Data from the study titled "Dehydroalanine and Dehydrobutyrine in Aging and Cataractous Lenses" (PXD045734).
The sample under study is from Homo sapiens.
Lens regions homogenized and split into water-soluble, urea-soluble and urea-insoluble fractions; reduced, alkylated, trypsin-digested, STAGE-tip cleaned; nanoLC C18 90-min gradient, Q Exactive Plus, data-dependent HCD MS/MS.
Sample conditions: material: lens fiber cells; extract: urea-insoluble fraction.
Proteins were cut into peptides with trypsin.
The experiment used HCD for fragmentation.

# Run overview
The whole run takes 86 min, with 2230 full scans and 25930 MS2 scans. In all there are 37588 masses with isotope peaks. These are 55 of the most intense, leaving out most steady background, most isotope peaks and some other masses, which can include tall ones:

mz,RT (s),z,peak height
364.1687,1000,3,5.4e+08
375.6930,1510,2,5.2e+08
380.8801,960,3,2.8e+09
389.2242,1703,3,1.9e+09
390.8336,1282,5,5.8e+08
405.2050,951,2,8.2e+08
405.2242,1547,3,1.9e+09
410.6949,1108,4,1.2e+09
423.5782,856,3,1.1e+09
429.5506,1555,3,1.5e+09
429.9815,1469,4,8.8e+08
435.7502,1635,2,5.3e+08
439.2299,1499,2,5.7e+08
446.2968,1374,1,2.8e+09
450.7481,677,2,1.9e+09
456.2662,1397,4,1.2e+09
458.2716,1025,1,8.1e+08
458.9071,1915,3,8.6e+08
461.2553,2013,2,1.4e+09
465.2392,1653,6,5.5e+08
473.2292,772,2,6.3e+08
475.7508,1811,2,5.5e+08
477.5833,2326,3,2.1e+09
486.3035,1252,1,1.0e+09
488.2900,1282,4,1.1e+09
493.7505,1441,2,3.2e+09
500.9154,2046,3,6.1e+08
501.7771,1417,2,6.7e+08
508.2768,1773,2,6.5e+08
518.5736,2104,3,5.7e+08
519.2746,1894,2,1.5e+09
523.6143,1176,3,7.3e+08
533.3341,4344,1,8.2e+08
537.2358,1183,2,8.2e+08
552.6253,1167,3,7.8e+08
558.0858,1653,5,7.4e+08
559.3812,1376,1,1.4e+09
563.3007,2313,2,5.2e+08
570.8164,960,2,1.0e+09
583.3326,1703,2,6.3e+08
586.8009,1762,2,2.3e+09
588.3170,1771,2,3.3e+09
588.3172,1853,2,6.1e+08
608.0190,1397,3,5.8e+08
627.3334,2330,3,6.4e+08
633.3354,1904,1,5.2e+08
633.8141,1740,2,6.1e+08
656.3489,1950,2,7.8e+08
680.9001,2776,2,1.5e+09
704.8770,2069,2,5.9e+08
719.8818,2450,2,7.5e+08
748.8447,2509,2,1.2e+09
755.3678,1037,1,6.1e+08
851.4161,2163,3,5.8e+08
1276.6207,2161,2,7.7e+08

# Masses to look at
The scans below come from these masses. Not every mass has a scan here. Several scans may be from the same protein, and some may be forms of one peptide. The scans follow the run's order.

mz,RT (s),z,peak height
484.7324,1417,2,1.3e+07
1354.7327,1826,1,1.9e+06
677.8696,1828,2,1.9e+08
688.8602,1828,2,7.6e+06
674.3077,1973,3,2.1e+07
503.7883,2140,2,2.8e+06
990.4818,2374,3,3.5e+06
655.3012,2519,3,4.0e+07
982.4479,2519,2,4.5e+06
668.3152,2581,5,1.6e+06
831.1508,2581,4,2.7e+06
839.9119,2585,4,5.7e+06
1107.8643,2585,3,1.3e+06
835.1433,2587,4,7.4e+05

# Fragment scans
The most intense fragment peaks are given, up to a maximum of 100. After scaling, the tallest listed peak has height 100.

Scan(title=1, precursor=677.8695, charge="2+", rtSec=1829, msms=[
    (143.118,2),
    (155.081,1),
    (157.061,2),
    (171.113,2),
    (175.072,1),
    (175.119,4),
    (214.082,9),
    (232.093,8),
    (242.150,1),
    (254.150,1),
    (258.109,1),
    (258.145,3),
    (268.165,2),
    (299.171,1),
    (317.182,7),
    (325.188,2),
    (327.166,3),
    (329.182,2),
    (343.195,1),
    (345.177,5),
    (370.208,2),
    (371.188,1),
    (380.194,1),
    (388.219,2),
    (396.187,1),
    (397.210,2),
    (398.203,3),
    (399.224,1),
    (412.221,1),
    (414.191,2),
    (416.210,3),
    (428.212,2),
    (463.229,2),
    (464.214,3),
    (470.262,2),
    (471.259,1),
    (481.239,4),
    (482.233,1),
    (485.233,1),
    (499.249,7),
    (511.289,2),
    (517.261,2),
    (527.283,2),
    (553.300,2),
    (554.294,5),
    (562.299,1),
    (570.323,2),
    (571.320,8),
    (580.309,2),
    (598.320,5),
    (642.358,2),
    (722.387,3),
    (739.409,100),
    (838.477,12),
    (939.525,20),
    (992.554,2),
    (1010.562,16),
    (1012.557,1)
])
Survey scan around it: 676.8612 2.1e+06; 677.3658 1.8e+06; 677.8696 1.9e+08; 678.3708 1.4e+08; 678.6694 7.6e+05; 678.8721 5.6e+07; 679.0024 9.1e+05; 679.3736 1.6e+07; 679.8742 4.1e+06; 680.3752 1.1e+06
Candidates, best first:
* SSGLATVPAPGLER | very high
Peak annotations: 143.118 = GL-28 internal, 155.081 = PG internal, 157.061 = b2-18, 171.113 = GL internal, 175.072 = b2, 175.119 = y1, 214.082 = b3-18, 232.093 = b3, 242.150 = GLA internal, 258.145 = SGL internal, 268.165 = VPA internal, 317.182 = a4, 327.166 = b4-18, 329.182 = SGLA internal, 343.195 = GLAT internal, 345.177 = b4, 370.208 = y7^2, 388.219 = a5, 397.210 = PGLE internal, 398.203 = b5-18, 416.210 = b5, 470.262 = y9^2, 499.249 = b6-18, 517.261 = b6, 554.294 = y5-17, 571.320 = y5, 598.320 = b7-18, 642.358 = y6, 722.387 = y7-17, 739.409 = y7, 838.477 = y8, 939.525 = y9, 992.554 = y10-18, 1010.562 = y10

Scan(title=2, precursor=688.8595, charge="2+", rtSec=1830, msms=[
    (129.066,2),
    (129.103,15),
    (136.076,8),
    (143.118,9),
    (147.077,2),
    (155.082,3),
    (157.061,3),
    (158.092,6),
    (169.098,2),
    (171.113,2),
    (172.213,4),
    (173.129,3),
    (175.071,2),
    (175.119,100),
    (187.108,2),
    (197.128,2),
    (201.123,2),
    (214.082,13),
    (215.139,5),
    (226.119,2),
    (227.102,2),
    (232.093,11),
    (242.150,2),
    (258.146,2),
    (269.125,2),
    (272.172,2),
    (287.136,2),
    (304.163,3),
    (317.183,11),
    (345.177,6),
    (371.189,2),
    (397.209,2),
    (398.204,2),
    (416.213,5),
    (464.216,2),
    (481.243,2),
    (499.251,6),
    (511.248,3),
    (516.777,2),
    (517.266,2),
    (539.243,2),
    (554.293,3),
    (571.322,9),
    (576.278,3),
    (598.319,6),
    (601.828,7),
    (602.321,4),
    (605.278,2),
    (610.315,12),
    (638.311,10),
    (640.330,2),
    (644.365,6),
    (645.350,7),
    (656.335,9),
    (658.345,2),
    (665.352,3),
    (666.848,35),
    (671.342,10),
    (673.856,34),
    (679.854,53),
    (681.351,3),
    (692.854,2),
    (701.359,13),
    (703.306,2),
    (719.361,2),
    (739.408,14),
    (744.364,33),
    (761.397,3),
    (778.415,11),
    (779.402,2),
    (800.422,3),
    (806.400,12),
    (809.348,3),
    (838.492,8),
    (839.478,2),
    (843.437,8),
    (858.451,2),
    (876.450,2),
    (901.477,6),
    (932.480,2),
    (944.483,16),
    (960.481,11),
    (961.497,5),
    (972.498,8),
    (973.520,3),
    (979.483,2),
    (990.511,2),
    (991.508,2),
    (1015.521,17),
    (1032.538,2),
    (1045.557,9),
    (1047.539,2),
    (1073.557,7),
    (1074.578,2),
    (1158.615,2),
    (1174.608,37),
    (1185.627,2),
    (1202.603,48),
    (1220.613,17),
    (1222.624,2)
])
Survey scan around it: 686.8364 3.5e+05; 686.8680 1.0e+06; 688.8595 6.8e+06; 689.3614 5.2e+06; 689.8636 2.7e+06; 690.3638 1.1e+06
Candidates, best first: none found

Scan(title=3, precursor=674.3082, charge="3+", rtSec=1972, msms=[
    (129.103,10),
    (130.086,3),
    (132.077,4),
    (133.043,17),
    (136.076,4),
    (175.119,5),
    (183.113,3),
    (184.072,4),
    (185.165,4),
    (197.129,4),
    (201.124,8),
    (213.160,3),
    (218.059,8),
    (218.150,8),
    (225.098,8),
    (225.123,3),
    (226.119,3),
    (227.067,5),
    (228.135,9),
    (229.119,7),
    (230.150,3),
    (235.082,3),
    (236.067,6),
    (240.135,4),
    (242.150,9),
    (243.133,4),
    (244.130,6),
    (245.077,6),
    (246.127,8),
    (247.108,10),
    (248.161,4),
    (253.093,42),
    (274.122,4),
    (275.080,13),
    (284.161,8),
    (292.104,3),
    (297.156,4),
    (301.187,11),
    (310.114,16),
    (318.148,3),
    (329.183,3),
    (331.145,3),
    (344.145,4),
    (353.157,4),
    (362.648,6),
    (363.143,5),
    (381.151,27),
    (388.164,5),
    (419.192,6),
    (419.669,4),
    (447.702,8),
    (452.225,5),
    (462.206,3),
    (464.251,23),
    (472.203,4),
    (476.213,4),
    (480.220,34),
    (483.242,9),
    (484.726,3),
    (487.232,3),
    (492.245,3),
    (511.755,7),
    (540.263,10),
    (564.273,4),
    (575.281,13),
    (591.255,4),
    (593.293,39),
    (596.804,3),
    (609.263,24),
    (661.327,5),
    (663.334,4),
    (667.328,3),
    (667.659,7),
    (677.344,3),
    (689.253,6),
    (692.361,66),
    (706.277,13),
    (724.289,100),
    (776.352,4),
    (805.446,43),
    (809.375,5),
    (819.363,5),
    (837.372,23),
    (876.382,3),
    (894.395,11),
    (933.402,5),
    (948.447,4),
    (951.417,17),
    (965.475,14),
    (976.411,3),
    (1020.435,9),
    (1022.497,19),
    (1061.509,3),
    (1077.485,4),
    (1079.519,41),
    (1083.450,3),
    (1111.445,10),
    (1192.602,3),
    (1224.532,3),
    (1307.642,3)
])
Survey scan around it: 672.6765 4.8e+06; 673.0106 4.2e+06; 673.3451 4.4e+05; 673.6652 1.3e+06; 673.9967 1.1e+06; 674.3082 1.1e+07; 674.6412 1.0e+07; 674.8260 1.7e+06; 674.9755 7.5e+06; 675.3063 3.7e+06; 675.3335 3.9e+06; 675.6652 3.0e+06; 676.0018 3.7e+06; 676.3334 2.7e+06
Candidates, best first: not identified

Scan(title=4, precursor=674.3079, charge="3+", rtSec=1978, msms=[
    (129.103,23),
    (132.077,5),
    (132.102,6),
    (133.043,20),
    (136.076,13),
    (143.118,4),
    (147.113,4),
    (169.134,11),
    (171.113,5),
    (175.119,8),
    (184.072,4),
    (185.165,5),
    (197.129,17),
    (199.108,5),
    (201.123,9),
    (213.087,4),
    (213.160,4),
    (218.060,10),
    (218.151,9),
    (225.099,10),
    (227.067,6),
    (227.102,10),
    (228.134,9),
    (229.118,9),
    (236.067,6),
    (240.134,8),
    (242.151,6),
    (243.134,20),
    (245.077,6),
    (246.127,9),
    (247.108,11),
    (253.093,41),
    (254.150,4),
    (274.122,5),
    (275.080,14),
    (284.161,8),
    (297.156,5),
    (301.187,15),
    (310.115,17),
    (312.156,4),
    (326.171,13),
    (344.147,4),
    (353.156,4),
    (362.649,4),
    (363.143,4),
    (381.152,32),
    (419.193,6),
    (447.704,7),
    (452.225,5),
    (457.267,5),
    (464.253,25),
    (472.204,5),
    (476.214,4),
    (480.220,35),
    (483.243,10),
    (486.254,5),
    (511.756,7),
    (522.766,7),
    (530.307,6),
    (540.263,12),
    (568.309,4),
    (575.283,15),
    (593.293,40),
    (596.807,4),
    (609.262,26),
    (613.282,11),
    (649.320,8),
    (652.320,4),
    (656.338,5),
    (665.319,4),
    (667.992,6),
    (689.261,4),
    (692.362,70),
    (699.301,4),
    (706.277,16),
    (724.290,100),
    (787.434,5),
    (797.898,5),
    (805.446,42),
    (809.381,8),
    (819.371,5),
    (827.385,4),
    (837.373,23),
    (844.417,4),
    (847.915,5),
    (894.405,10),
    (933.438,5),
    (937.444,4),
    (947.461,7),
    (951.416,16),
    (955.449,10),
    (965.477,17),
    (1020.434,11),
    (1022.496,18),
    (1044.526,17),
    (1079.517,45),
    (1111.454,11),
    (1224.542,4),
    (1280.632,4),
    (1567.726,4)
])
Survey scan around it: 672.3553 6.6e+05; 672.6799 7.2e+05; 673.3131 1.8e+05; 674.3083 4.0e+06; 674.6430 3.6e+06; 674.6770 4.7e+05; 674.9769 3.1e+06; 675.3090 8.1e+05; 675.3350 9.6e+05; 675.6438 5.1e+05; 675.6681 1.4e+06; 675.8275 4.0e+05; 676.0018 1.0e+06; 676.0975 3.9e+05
Candidates, best first:
* DHGAVEDLGGC(cam)LVEYM(cam)AK | very low
* DHGAVEDLGGC(cam)LVE(cam)YMAK | very low
Peak annotations (top candidate): 129.103 = y1-18, 133.043 = immonium C(cam), 136.076 = immonium Y, 147.113 = y1, 201.123 = y2-17, 218.151 = y2, 225.099 = a2, 228.134 = GAV internal, 253.093 = b2, 275.080 = GGC(cam) internal, 310.115 = b3, 344.147 = VED internal, 353.156 = a4, 362.649 = b7^2, 363.143 = b4-18, 381.152 = b4, 419.193 = b8^2, 447.704 = b9^2, 452.225 = a5, 476.214 = b10^2, 480.220 = b5, 609.262 = b6, 649.320 = y11^2, 706.277 = b7-18, 724.290 = b7, 809.381 = a8, 819.371 = b8-18, 837.373 = b8, 894.405 = b9, 951.416 = b10, 1111.454 = b11, 1224.542 = b12

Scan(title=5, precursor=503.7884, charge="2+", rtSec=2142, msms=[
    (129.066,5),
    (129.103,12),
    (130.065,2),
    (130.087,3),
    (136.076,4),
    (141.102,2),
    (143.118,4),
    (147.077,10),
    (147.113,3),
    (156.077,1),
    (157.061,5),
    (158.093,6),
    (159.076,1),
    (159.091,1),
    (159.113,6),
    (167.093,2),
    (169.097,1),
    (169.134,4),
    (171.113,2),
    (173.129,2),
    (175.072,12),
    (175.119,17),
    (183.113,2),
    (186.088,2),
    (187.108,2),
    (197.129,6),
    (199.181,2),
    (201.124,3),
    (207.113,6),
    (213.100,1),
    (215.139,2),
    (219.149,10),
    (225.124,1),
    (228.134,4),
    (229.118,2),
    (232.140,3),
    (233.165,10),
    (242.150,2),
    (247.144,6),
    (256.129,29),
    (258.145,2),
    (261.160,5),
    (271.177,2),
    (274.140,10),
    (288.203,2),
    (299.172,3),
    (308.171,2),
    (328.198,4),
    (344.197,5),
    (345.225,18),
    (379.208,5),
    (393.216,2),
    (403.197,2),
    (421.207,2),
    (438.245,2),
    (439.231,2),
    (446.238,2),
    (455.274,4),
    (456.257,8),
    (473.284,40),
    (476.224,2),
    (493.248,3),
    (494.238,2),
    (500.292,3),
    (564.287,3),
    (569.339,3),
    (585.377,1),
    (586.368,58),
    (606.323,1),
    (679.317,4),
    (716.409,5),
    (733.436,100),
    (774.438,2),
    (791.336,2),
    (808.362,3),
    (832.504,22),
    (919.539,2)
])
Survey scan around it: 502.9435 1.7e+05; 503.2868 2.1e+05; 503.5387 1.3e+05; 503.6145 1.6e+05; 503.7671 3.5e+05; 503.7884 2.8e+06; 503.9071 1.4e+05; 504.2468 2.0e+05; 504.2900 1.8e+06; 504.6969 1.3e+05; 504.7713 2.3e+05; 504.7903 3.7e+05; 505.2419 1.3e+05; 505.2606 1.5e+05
Candidates, best first:
* SSVFLQGLR | very high
Peak annotations: 143.118 = GL-28 internal, 147.077 = a2, 157.061 = b2-18, 158.093 = y1-17, 159.113 = SV-28 internal, 169.097 = SV-18 internal, 171.113 = GL internal, 175.072 = b2, 175.119 = y1, 186.088 = QG internal, 187.108 = SV internal, 219.149 = VF-28 internal, 233.165 = FL-28 internal, 242.150 = LQ internal, 247.144 = VF internal, 256.129 = b3-18, 261.160 = FL internal, 271.177 = y2-17, 274.140 = b3, 288.203 = y2, 299.172 = LQG internal, 328.198 = y3-17, 345.225 = y3, 393.216 = a4, 403.197 = b4-18, 421.207 = b4, 446.238 = FLQG internal, 455.274 = y4-18, 456.257 = y4-17, 473.284 = y4, 569.339 = y5-17, 586.368 = y5, 716.409 = y6-17, 733.436 = y6, 832.504 = y7, 919.539 = y8

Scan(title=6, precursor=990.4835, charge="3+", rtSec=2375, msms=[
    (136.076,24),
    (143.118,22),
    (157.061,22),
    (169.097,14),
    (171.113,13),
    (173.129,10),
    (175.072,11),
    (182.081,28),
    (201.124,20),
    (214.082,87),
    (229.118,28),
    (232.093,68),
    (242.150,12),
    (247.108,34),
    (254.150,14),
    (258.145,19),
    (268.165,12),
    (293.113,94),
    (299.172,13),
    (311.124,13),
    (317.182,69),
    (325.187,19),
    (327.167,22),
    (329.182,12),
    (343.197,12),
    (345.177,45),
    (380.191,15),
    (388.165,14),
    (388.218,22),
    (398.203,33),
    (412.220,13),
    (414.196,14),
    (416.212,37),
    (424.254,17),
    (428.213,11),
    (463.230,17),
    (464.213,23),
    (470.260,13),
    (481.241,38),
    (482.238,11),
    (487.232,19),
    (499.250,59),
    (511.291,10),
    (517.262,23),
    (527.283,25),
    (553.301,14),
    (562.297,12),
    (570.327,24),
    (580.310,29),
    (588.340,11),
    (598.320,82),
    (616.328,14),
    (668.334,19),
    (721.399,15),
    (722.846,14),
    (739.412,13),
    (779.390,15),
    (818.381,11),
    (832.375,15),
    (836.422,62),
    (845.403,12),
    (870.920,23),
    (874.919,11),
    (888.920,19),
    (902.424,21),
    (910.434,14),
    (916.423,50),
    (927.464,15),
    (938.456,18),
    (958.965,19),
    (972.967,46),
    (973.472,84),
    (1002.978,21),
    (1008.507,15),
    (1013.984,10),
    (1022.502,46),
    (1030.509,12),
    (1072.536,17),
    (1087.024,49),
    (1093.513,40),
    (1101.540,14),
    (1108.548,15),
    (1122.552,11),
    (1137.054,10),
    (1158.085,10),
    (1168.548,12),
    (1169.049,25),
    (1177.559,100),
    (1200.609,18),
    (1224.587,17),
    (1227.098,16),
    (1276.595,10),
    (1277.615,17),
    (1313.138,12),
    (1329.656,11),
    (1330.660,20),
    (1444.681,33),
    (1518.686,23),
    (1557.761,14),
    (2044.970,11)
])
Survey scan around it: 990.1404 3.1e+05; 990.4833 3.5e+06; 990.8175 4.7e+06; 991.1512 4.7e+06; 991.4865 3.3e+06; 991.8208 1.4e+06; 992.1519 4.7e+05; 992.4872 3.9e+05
Compared with scan 1, the neutral mass is about 1614.70 Da heavier. Recurring here: that scan's b2, b3, b4, b5 and b6. Shifted by that mass, divided by the ion's charge: that scan's y7^2 to 1177.559 (y22^2 here), y9^2 to 1277.615 (y24^2 here).
Candidates, best first:
* SSGLATVPAPGLERDHGAVEDLGGC(cam)LVEY | high
Peak annotations: 136.076 = immonium Y, 157.061 = b2-18, 175.072 = b2, 182.081 = y1, 214.082 = b3-18, 232.093 = b3, 242.150 = GLA internal, 258.145 = SGL internal, 268.165 = VPA internal, 293.113 = y2-18, 311.124 = y2, 317.182 = a4, 327.167 = b4-18, 329.182 = SGLA internal, 343.197 = GLAT internal, 345.177 = b4, 388.165 = LGGC(cam) internal, 388.218 = a5, 398.203 = b5-18, 416.212 = b5, 499.250 = b6-18, 517.262 = b6, 598.320 = b7-18, 616.328 = b7, 668.334 = PGLERD internal, 910.434 = y8, 1030.509 = b21^2, 1093.513 = y20^2, 1168.548 = y22-18^2, 1169.049 = y22-17^2, 1177.559 = y22^2, 1227.098 = y23^2, 1277.615 = y24^2, 1313.138 = y25^2, 1518.686 = y14

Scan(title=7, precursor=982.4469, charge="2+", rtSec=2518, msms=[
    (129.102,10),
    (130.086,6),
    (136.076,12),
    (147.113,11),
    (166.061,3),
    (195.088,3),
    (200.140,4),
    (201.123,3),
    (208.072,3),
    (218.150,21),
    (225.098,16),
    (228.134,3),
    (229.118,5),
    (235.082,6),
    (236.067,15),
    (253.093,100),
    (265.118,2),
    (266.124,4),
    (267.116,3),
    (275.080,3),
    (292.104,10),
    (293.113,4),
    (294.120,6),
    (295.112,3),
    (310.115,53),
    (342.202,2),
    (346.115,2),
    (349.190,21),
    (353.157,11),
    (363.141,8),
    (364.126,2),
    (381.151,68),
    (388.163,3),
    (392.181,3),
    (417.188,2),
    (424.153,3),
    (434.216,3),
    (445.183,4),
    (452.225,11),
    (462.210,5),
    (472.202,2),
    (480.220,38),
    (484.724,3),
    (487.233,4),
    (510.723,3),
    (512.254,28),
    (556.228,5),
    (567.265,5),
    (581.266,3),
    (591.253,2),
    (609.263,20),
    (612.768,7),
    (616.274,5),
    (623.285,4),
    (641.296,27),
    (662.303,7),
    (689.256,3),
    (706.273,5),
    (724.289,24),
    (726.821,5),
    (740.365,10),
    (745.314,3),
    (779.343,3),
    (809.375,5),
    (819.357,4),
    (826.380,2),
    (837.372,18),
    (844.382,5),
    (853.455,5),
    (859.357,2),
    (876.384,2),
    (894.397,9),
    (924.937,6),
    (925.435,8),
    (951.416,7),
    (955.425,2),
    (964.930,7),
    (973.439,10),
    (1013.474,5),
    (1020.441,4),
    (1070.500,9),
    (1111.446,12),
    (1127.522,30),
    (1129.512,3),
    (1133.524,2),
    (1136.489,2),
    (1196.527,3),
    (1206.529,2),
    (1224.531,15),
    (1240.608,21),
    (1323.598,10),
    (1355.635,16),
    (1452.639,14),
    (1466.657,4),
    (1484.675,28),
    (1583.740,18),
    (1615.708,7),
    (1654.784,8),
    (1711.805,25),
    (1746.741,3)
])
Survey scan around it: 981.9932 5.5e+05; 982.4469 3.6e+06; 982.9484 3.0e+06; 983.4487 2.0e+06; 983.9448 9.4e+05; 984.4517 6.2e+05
Candidates, best first:
* DHGAVEDLGGC(cam)LVEYMAK | very high
Peak annotations: 129.102 = y1-18, 130.086 = y1-17, 136.076 = immonium Y, 147.113 = y1, 195.088 = HG internal, 200.140 = y2-18, 201.123 = y2-17, 218.150 = y2, 225.098 = a2, 228.134 = GAV internal, 229.118 = VE internal, 235.082 = b2-18, 253.093 = b2, 265.118 = EY-28 internal, 266.124 = HGA internal, 267.116 = YM-28 internal, 275.080 = GGC(cam) internal, 292.104 = b3-18, 293.113 = EY internal, 295.112 = YM internal, 310.115 = b3, 342.202 = LVE internal, 349.190 = y3, 353.157 = a4, 363.141 = b4-18, 381.151 = b4, 388.163 = LGGC(cam) internal, 392.181 = VEY internal, 424.153 = EYM internal, 452.225 = a5, 462.210 = b5-18, 480.220 = b5, 512.254 = y4, 556.228 = b11^2, 581.266 = a6, 591.253 = b6-18, 609.263 = b6, 612.768 = b12^2, 623.285 = y5-18, 641.296 = y5, 662.303 = b13^2, 706.273 = b7-18, 724.289 = b7, 726.821 = b14^2, 740.365 = y6, 809.375 = a8, 819.357 = b8-18, 837.372 = b8, 853.455 = y7, 876.384 = b9-18, 894.397 = b9, 924.937 = y17^2, 925.435 = y17^2 isotope, 951.416 = b10, 973.439 = prec-18^2, 1013.474 = y8, 1070.500 = y9, 1111.446 = b11, 1127.522 = y10, 1206.529 = b12-18, 1224.531 = b12, 1240.608 = y11, 1323.598 = b13, 1355.635 = y12, 1452.639 = b14, 1466.657 = y13-18, 1484.675 = y13, 1583.740 = y14, 1615.708 = b15, 1654.784 = y15, 1711.805 = y16, 1746.741 = b16

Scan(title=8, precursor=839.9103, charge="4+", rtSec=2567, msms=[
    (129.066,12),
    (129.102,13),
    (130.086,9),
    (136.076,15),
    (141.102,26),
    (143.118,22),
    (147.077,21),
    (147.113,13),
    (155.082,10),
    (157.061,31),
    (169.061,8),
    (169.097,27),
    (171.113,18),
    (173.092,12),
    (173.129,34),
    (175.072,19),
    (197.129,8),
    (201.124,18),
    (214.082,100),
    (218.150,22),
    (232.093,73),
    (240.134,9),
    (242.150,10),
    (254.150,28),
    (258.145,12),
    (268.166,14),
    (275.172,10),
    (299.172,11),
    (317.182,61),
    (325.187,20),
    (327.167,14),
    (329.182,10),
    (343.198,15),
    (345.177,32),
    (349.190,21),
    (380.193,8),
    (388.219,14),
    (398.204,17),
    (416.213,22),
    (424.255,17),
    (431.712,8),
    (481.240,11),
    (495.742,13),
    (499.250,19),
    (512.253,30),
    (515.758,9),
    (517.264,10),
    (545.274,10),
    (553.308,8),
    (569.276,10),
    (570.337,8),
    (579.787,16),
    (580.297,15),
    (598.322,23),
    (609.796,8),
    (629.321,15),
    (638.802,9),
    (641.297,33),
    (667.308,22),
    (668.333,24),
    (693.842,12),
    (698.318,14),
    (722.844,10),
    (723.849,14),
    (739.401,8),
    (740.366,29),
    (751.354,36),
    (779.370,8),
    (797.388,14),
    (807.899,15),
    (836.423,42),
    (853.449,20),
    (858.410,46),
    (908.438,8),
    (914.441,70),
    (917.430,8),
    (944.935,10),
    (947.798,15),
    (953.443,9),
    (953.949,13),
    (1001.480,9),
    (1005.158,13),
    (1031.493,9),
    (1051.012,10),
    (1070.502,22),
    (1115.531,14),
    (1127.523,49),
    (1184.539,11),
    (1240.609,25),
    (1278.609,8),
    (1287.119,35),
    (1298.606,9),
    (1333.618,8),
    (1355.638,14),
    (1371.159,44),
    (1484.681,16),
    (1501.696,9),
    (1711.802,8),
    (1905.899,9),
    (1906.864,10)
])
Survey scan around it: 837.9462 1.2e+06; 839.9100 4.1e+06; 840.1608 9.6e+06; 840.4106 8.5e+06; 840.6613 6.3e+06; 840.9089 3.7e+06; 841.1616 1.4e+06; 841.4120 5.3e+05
Against scan 6, the neutral mass is about 387.18 Da heavier. Shared peaks include that scan's b2, b3, b4, b5 and b6. Moved by the same mass, divided by the ion's charge: scan 6's y14 to 1905.899 (y17 here), y20^2 to 1287.119 (y23^2 here), y22^2 to 1371.159 (y25^2 here).
Candidates, best first:
* SSGLATVPAPGLERDH(cam)GAVEDLGGC(cam)LVEYMAK | moderate
Peak annotations: 129.066 = GA internal, 129.102 = y1-18, 130.086 = y1-17, 136.076 = immonium Y, 141.102 = PA-28 internal, 143.118 = GL-28 internal, 147.077 = a2, 147.113 = y1, 155.082 = PG internal, 157.061 = b2-18, 169.097 = PA internal, 171.113 = GL internal, 173.092 = AT internal, 175.072 = b2, 197.129 = VP internal, 201.124 = y2-17, 214.082 = b3-18, 218.150 = y2, 232.093 = b3, 240.134 = SGL-18 internal, 242.150 = GLA internal, 258.145 = SGL internal, 268.166 = VPA internal, 317.182 = a4, 327.167 = b4-18, 329.182 = SGLA internal, 343.198 = GLAT internal, 345.177 = b4, 349.190 = y3, 388.219 = a5, 398.204 = b5-18, 416.213 = b5, 499.250 = b6-18, 512.253 = y4, 517.264 = b6, 553.308 = PGLER internal, 598.322 = b7-18, 641.297 = y5, 668.333 = PGLERD internal, 740.366 = y6, 836.423 = y7-17, 853.449 = y7, 858.410 = y23^3, 914.441 = y25^3, 944.935 = y17-17^2, 953.443 = y17^2, 953.949 = y17^2 isotope, 1070.502 = y9, 1127.523 = y10, 1240.609 = y11, 1278.609 = y23-17^2, 1287.119 = y23^2, 1355.638 = y12, 1371.159 = y25^2, 1484.681 = y13, 1711.802 = y16, 1905.899 = y17

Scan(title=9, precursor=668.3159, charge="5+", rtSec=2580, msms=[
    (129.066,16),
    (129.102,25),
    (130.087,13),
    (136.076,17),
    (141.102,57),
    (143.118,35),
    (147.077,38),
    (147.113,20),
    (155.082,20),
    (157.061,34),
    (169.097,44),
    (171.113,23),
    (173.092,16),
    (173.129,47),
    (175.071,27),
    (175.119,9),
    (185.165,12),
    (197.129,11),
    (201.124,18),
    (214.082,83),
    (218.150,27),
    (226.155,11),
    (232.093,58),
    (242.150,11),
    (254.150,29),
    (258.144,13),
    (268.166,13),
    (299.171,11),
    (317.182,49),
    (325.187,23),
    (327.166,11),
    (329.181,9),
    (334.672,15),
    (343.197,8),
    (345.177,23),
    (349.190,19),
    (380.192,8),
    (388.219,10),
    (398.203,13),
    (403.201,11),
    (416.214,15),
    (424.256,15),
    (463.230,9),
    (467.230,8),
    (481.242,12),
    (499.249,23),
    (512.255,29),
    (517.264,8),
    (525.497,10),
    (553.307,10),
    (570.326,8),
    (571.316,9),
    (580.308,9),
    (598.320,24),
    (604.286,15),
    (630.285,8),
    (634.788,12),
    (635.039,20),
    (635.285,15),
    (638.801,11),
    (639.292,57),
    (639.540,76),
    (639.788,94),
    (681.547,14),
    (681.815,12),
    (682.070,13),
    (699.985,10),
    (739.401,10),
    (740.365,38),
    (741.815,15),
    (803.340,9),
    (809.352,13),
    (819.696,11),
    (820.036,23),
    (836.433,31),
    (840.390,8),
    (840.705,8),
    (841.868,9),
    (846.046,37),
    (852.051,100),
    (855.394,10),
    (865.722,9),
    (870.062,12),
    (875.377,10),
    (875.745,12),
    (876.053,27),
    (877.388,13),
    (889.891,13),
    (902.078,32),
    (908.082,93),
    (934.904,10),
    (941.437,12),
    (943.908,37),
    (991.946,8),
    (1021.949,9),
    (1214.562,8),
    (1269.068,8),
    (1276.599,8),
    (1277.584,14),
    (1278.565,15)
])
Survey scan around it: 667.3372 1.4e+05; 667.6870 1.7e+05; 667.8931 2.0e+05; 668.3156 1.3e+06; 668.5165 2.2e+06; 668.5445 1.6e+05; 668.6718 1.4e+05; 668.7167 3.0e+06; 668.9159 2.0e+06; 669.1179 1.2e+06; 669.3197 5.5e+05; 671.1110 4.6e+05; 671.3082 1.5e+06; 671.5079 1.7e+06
Against scan 6, the neutral mass is about 368.11 Da heavier. Recurring here: scan 6's b2, b3, b4, b5 and b6. Shifted by that mass, divided by the ion's charge: scan 6's y20^2 to 1277.584 (y23^2 here).
Candidates, best first:
* SSGLATVPAPGLERDHGAVEDLGGC(cam)LVEYMAK plus a calcium ion in place of two protons (+37.947 Da), site not determined | high
Peak annotations: 129.066 = GA internal, 129.102 = y1-18, 130.087 = y1-17, 136.076 = immonium Y, 141.102 = PA-28 internal, 143.118 = GL-28 internal, 147.077 = a2, 147.113 = y1, 155.082 = PG internal, 157.061 = b2-18, 169.097 = PA internal, 171.113 = GL internal, 173.092 = AT internal, 175.071 = b2, 197.129 = VP internal, 201.124 = y2-17, 214.082 = b3-18, 218.150 = y2, 232.093 = b3, 242.150 = GLA internal, 258.144 = SGL internal, 268.166 = VPA internal, 317.182 = a4, 327.166 = b4-18, 329.181 = SGLA internal, 343.197 = GLAT internal, 345.177 = b4, 349.190 = y3, 388.219 = a5, 398.203 = b5-18, 416.214 = b5, 499.249 = b6-18, 512.255 = y4, 517.264 = b6, 553.307 = PGLER internal, 598.320 = b7-18, 699.985 = b21^3, 740.365 = y6, 819.696 = y22^3, 820.036 = y22^3 isotope, 852.051 = y23^3, 875.377 = y16^2, 908.082 = y25^3, 934.904 = y17-18^2, 943.908 = y17^2, 1269.068 = y23-17^2, 1277.584 = y23^2

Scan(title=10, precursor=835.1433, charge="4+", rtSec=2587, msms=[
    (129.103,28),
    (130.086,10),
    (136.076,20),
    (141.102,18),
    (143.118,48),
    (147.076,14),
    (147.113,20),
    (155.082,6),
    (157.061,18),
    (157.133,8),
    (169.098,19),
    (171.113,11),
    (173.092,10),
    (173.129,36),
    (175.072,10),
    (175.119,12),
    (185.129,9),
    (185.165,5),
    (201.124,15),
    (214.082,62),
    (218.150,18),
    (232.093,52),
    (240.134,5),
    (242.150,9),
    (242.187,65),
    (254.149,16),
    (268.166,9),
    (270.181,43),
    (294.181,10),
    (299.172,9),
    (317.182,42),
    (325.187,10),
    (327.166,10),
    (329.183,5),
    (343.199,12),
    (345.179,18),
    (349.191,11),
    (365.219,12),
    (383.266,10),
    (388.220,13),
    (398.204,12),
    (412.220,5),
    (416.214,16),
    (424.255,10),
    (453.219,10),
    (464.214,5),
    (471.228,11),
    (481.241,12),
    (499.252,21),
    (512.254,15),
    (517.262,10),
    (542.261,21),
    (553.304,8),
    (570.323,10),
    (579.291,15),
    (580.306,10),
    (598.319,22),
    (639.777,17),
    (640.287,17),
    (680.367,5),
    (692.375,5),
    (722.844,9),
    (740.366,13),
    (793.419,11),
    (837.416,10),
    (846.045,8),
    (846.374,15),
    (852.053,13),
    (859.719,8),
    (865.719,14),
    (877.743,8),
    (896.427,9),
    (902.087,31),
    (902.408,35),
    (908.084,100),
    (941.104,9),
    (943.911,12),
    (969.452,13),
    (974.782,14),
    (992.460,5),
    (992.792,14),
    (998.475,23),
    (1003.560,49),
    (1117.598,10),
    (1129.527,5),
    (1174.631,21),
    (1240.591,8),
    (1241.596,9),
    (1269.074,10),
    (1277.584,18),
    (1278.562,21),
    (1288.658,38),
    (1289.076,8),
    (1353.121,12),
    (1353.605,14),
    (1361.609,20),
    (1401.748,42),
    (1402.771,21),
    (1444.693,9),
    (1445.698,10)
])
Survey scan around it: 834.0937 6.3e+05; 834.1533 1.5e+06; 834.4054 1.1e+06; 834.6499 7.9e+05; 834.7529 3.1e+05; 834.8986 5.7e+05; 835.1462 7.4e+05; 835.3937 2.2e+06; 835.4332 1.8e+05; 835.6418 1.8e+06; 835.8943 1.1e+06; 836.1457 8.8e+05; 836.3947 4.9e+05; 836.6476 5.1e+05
The same neutral mass and time as scan 9, whose y2, y3, y4, y6, y17^2, y23^2, y23^3 and y25^3 are here too. So this is probably the same peptide, though this scan can't settle it alone.
Candidates, best first: none found

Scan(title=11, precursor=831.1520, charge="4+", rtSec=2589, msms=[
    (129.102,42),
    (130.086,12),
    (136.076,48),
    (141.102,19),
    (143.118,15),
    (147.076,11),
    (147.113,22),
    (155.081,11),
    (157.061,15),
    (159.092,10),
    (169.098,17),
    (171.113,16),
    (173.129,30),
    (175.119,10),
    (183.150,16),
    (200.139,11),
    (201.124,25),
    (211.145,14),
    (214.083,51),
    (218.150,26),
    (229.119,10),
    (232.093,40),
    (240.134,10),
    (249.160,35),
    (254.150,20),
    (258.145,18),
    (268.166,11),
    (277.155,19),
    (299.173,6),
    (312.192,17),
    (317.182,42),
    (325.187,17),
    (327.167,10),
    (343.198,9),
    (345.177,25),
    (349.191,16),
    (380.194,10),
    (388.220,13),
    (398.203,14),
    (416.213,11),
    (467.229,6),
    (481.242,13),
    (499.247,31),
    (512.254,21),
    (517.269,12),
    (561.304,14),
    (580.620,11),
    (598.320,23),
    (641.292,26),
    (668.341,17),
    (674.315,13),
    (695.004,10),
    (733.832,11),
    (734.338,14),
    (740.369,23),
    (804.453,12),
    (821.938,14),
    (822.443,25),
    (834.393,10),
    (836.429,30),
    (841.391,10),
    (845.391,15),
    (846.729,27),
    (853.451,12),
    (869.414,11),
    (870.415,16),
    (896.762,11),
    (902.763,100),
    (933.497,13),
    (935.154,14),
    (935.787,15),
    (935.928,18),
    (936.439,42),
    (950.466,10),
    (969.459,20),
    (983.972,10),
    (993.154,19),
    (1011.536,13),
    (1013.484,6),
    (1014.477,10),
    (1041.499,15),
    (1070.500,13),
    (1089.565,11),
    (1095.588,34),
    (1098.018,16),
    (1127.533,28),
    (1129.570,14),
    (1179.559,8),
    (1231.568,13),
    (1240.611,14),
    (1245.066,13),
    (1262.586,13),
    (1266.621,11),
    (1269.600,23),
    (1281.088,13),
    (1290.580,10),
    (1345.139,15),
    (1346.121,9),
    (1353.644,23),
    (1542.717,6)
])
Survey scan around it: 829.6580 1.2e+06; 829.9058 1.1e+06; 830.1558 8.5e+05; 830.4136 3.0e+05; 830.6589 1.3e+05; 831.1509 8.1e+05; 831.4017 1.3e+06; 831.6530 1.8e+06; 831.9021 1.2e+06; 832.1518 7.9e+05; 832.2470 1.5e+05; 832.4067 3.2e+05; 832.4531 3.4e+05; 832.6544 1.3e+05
Compared with scan 9, the neutral mass is about 15.96 Da lighter. Shared peaks include scan 9's b4, b5, b6, y1, y2, y3, y4 and y6. Moved by the same mass, divided by the ion's charge: scan 9's y17^2 to 935.928, y23^2 to 1269.600, y23^3 to 846.729, y25^3 to 902.763.
Candidates, best first:
* SSGLATVPAPGLERDHGAVEDLGGC(cam)LVEYMAK with a sodium ion in place of a proton (+21.982 Da) (unlocalised) | high
Peak annotations: 129.102 = y1-18, 130.086 = y1-17, 136.076 = immonium Y, 141.102 = PA-28 internal, 143.118 = GL-28 internal, 147.076 = a2, 147.113 = y1, 155.081 = PG internal, 157.061 = b2-18, 169.098 = PA internal, 171.113 = GL internal, 200.139 = y2-18, 201.124 = y2-17, 214.083 = b3-18, 218.150 = y2, 229.119 = DL internal, 232.093 = b3, 240.134 = SGL-18 internal, 258.145 = SGL internal, 268.166 = VPA internal, 317.182 = a4, 327.167 = b4-18, 343.198 = GLAT internal, 345.177 = b4, 349.191 = y3, 388.220 = a5, 398.203 = b5-18, 416.213 = b5, 499.247 = b6-18, 512.254 = y4, 517.269 = b6, 598.320 = b7-18, 641.292 = y5, 668.341 = PGLERD internal, 740.369 = y6, 836.429 = y7-17, 846.729 = y23^3, 853.451 = y7, 870.415 = y24^3, 902.763 = y25^3, 935.787 = y26^3, 935.928 = y17^2, 969.459 = y27^3, 983.972 = b20^2, 993.154 = y28^3, 1013.484 = y8, 1041.499 = b21^2, 1070.500 = y9, 1127.533 = y10, 1240.611 = y11, 1269.600 = y23^2, 1345.139 = y25-17^2, 1353.644 = y25^2

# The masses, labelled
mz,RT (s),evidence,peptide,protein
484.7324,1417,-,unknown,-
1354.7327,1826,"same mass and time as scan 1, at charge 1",SSGLATVPAPGLER,BFSP2
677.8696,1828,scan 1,SSGLATVPAPGLER,BFSP2
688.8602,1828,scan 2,unknown,-
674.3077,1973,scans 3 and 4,DHGAVEDLGGC(cam)LVEYM(cam)AK (only a guess),"BFSP2, if the peptide is right"
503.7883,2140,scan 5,SSVFLQGLR,BFSP2
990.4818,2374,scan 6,SSGLATVPAPGLERDHGAVEDLGGC(cam)LVEY,BFSP2
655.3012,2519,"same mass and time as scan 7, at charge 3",DHGAVEDLGGC(cam)LVEYMAK,BFSP2
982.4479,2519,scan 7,DHGAVEDLGGC(cam)LVEYMAK,BFSP2
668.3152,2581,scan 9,"SSGLATVPAPGLERDHGAVEDLGGC(cam)LVEYMAK and a calcium ion in place of two protons (+37.947 Da), position not fixed by the fragments",BFSP2
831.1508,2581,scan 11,SSGLATVPAPGLERDHGAVEDLGGC(cam)LVEYMAK with a sodium ion in place of a proton (+21.982 Da) (unlocalised),BFSP2
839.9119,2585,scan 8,SSGLATVPAPGLERDH(cam)GAVEDLGGC(cam)LVEYMAK (uncertain),"BFSP2, if the peptide is right"
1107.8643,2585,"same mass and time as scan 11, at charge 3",SSGLATVPAPGLERDHGAVEDLGGC(cam)LVEYMAK + a sodium ion in place of a proton (+21.982 Da) (site open),BFSP2
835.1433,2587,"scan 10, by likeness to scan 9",SSGLATVPAPGLERDHGAVEDLGGC(cam)LVEYMAK with a calcium ion in place of two protons (+37.947 Da) (unlocalised),BFSP2

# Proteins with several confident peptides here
- Scans 1, 5, 6, 7, 9 and 11: 5 peptides of Phakinin (BFSP2, Q13515). These scans cover residues 81-121 of its 415 residues. Scans 4 and 8 may belong here too.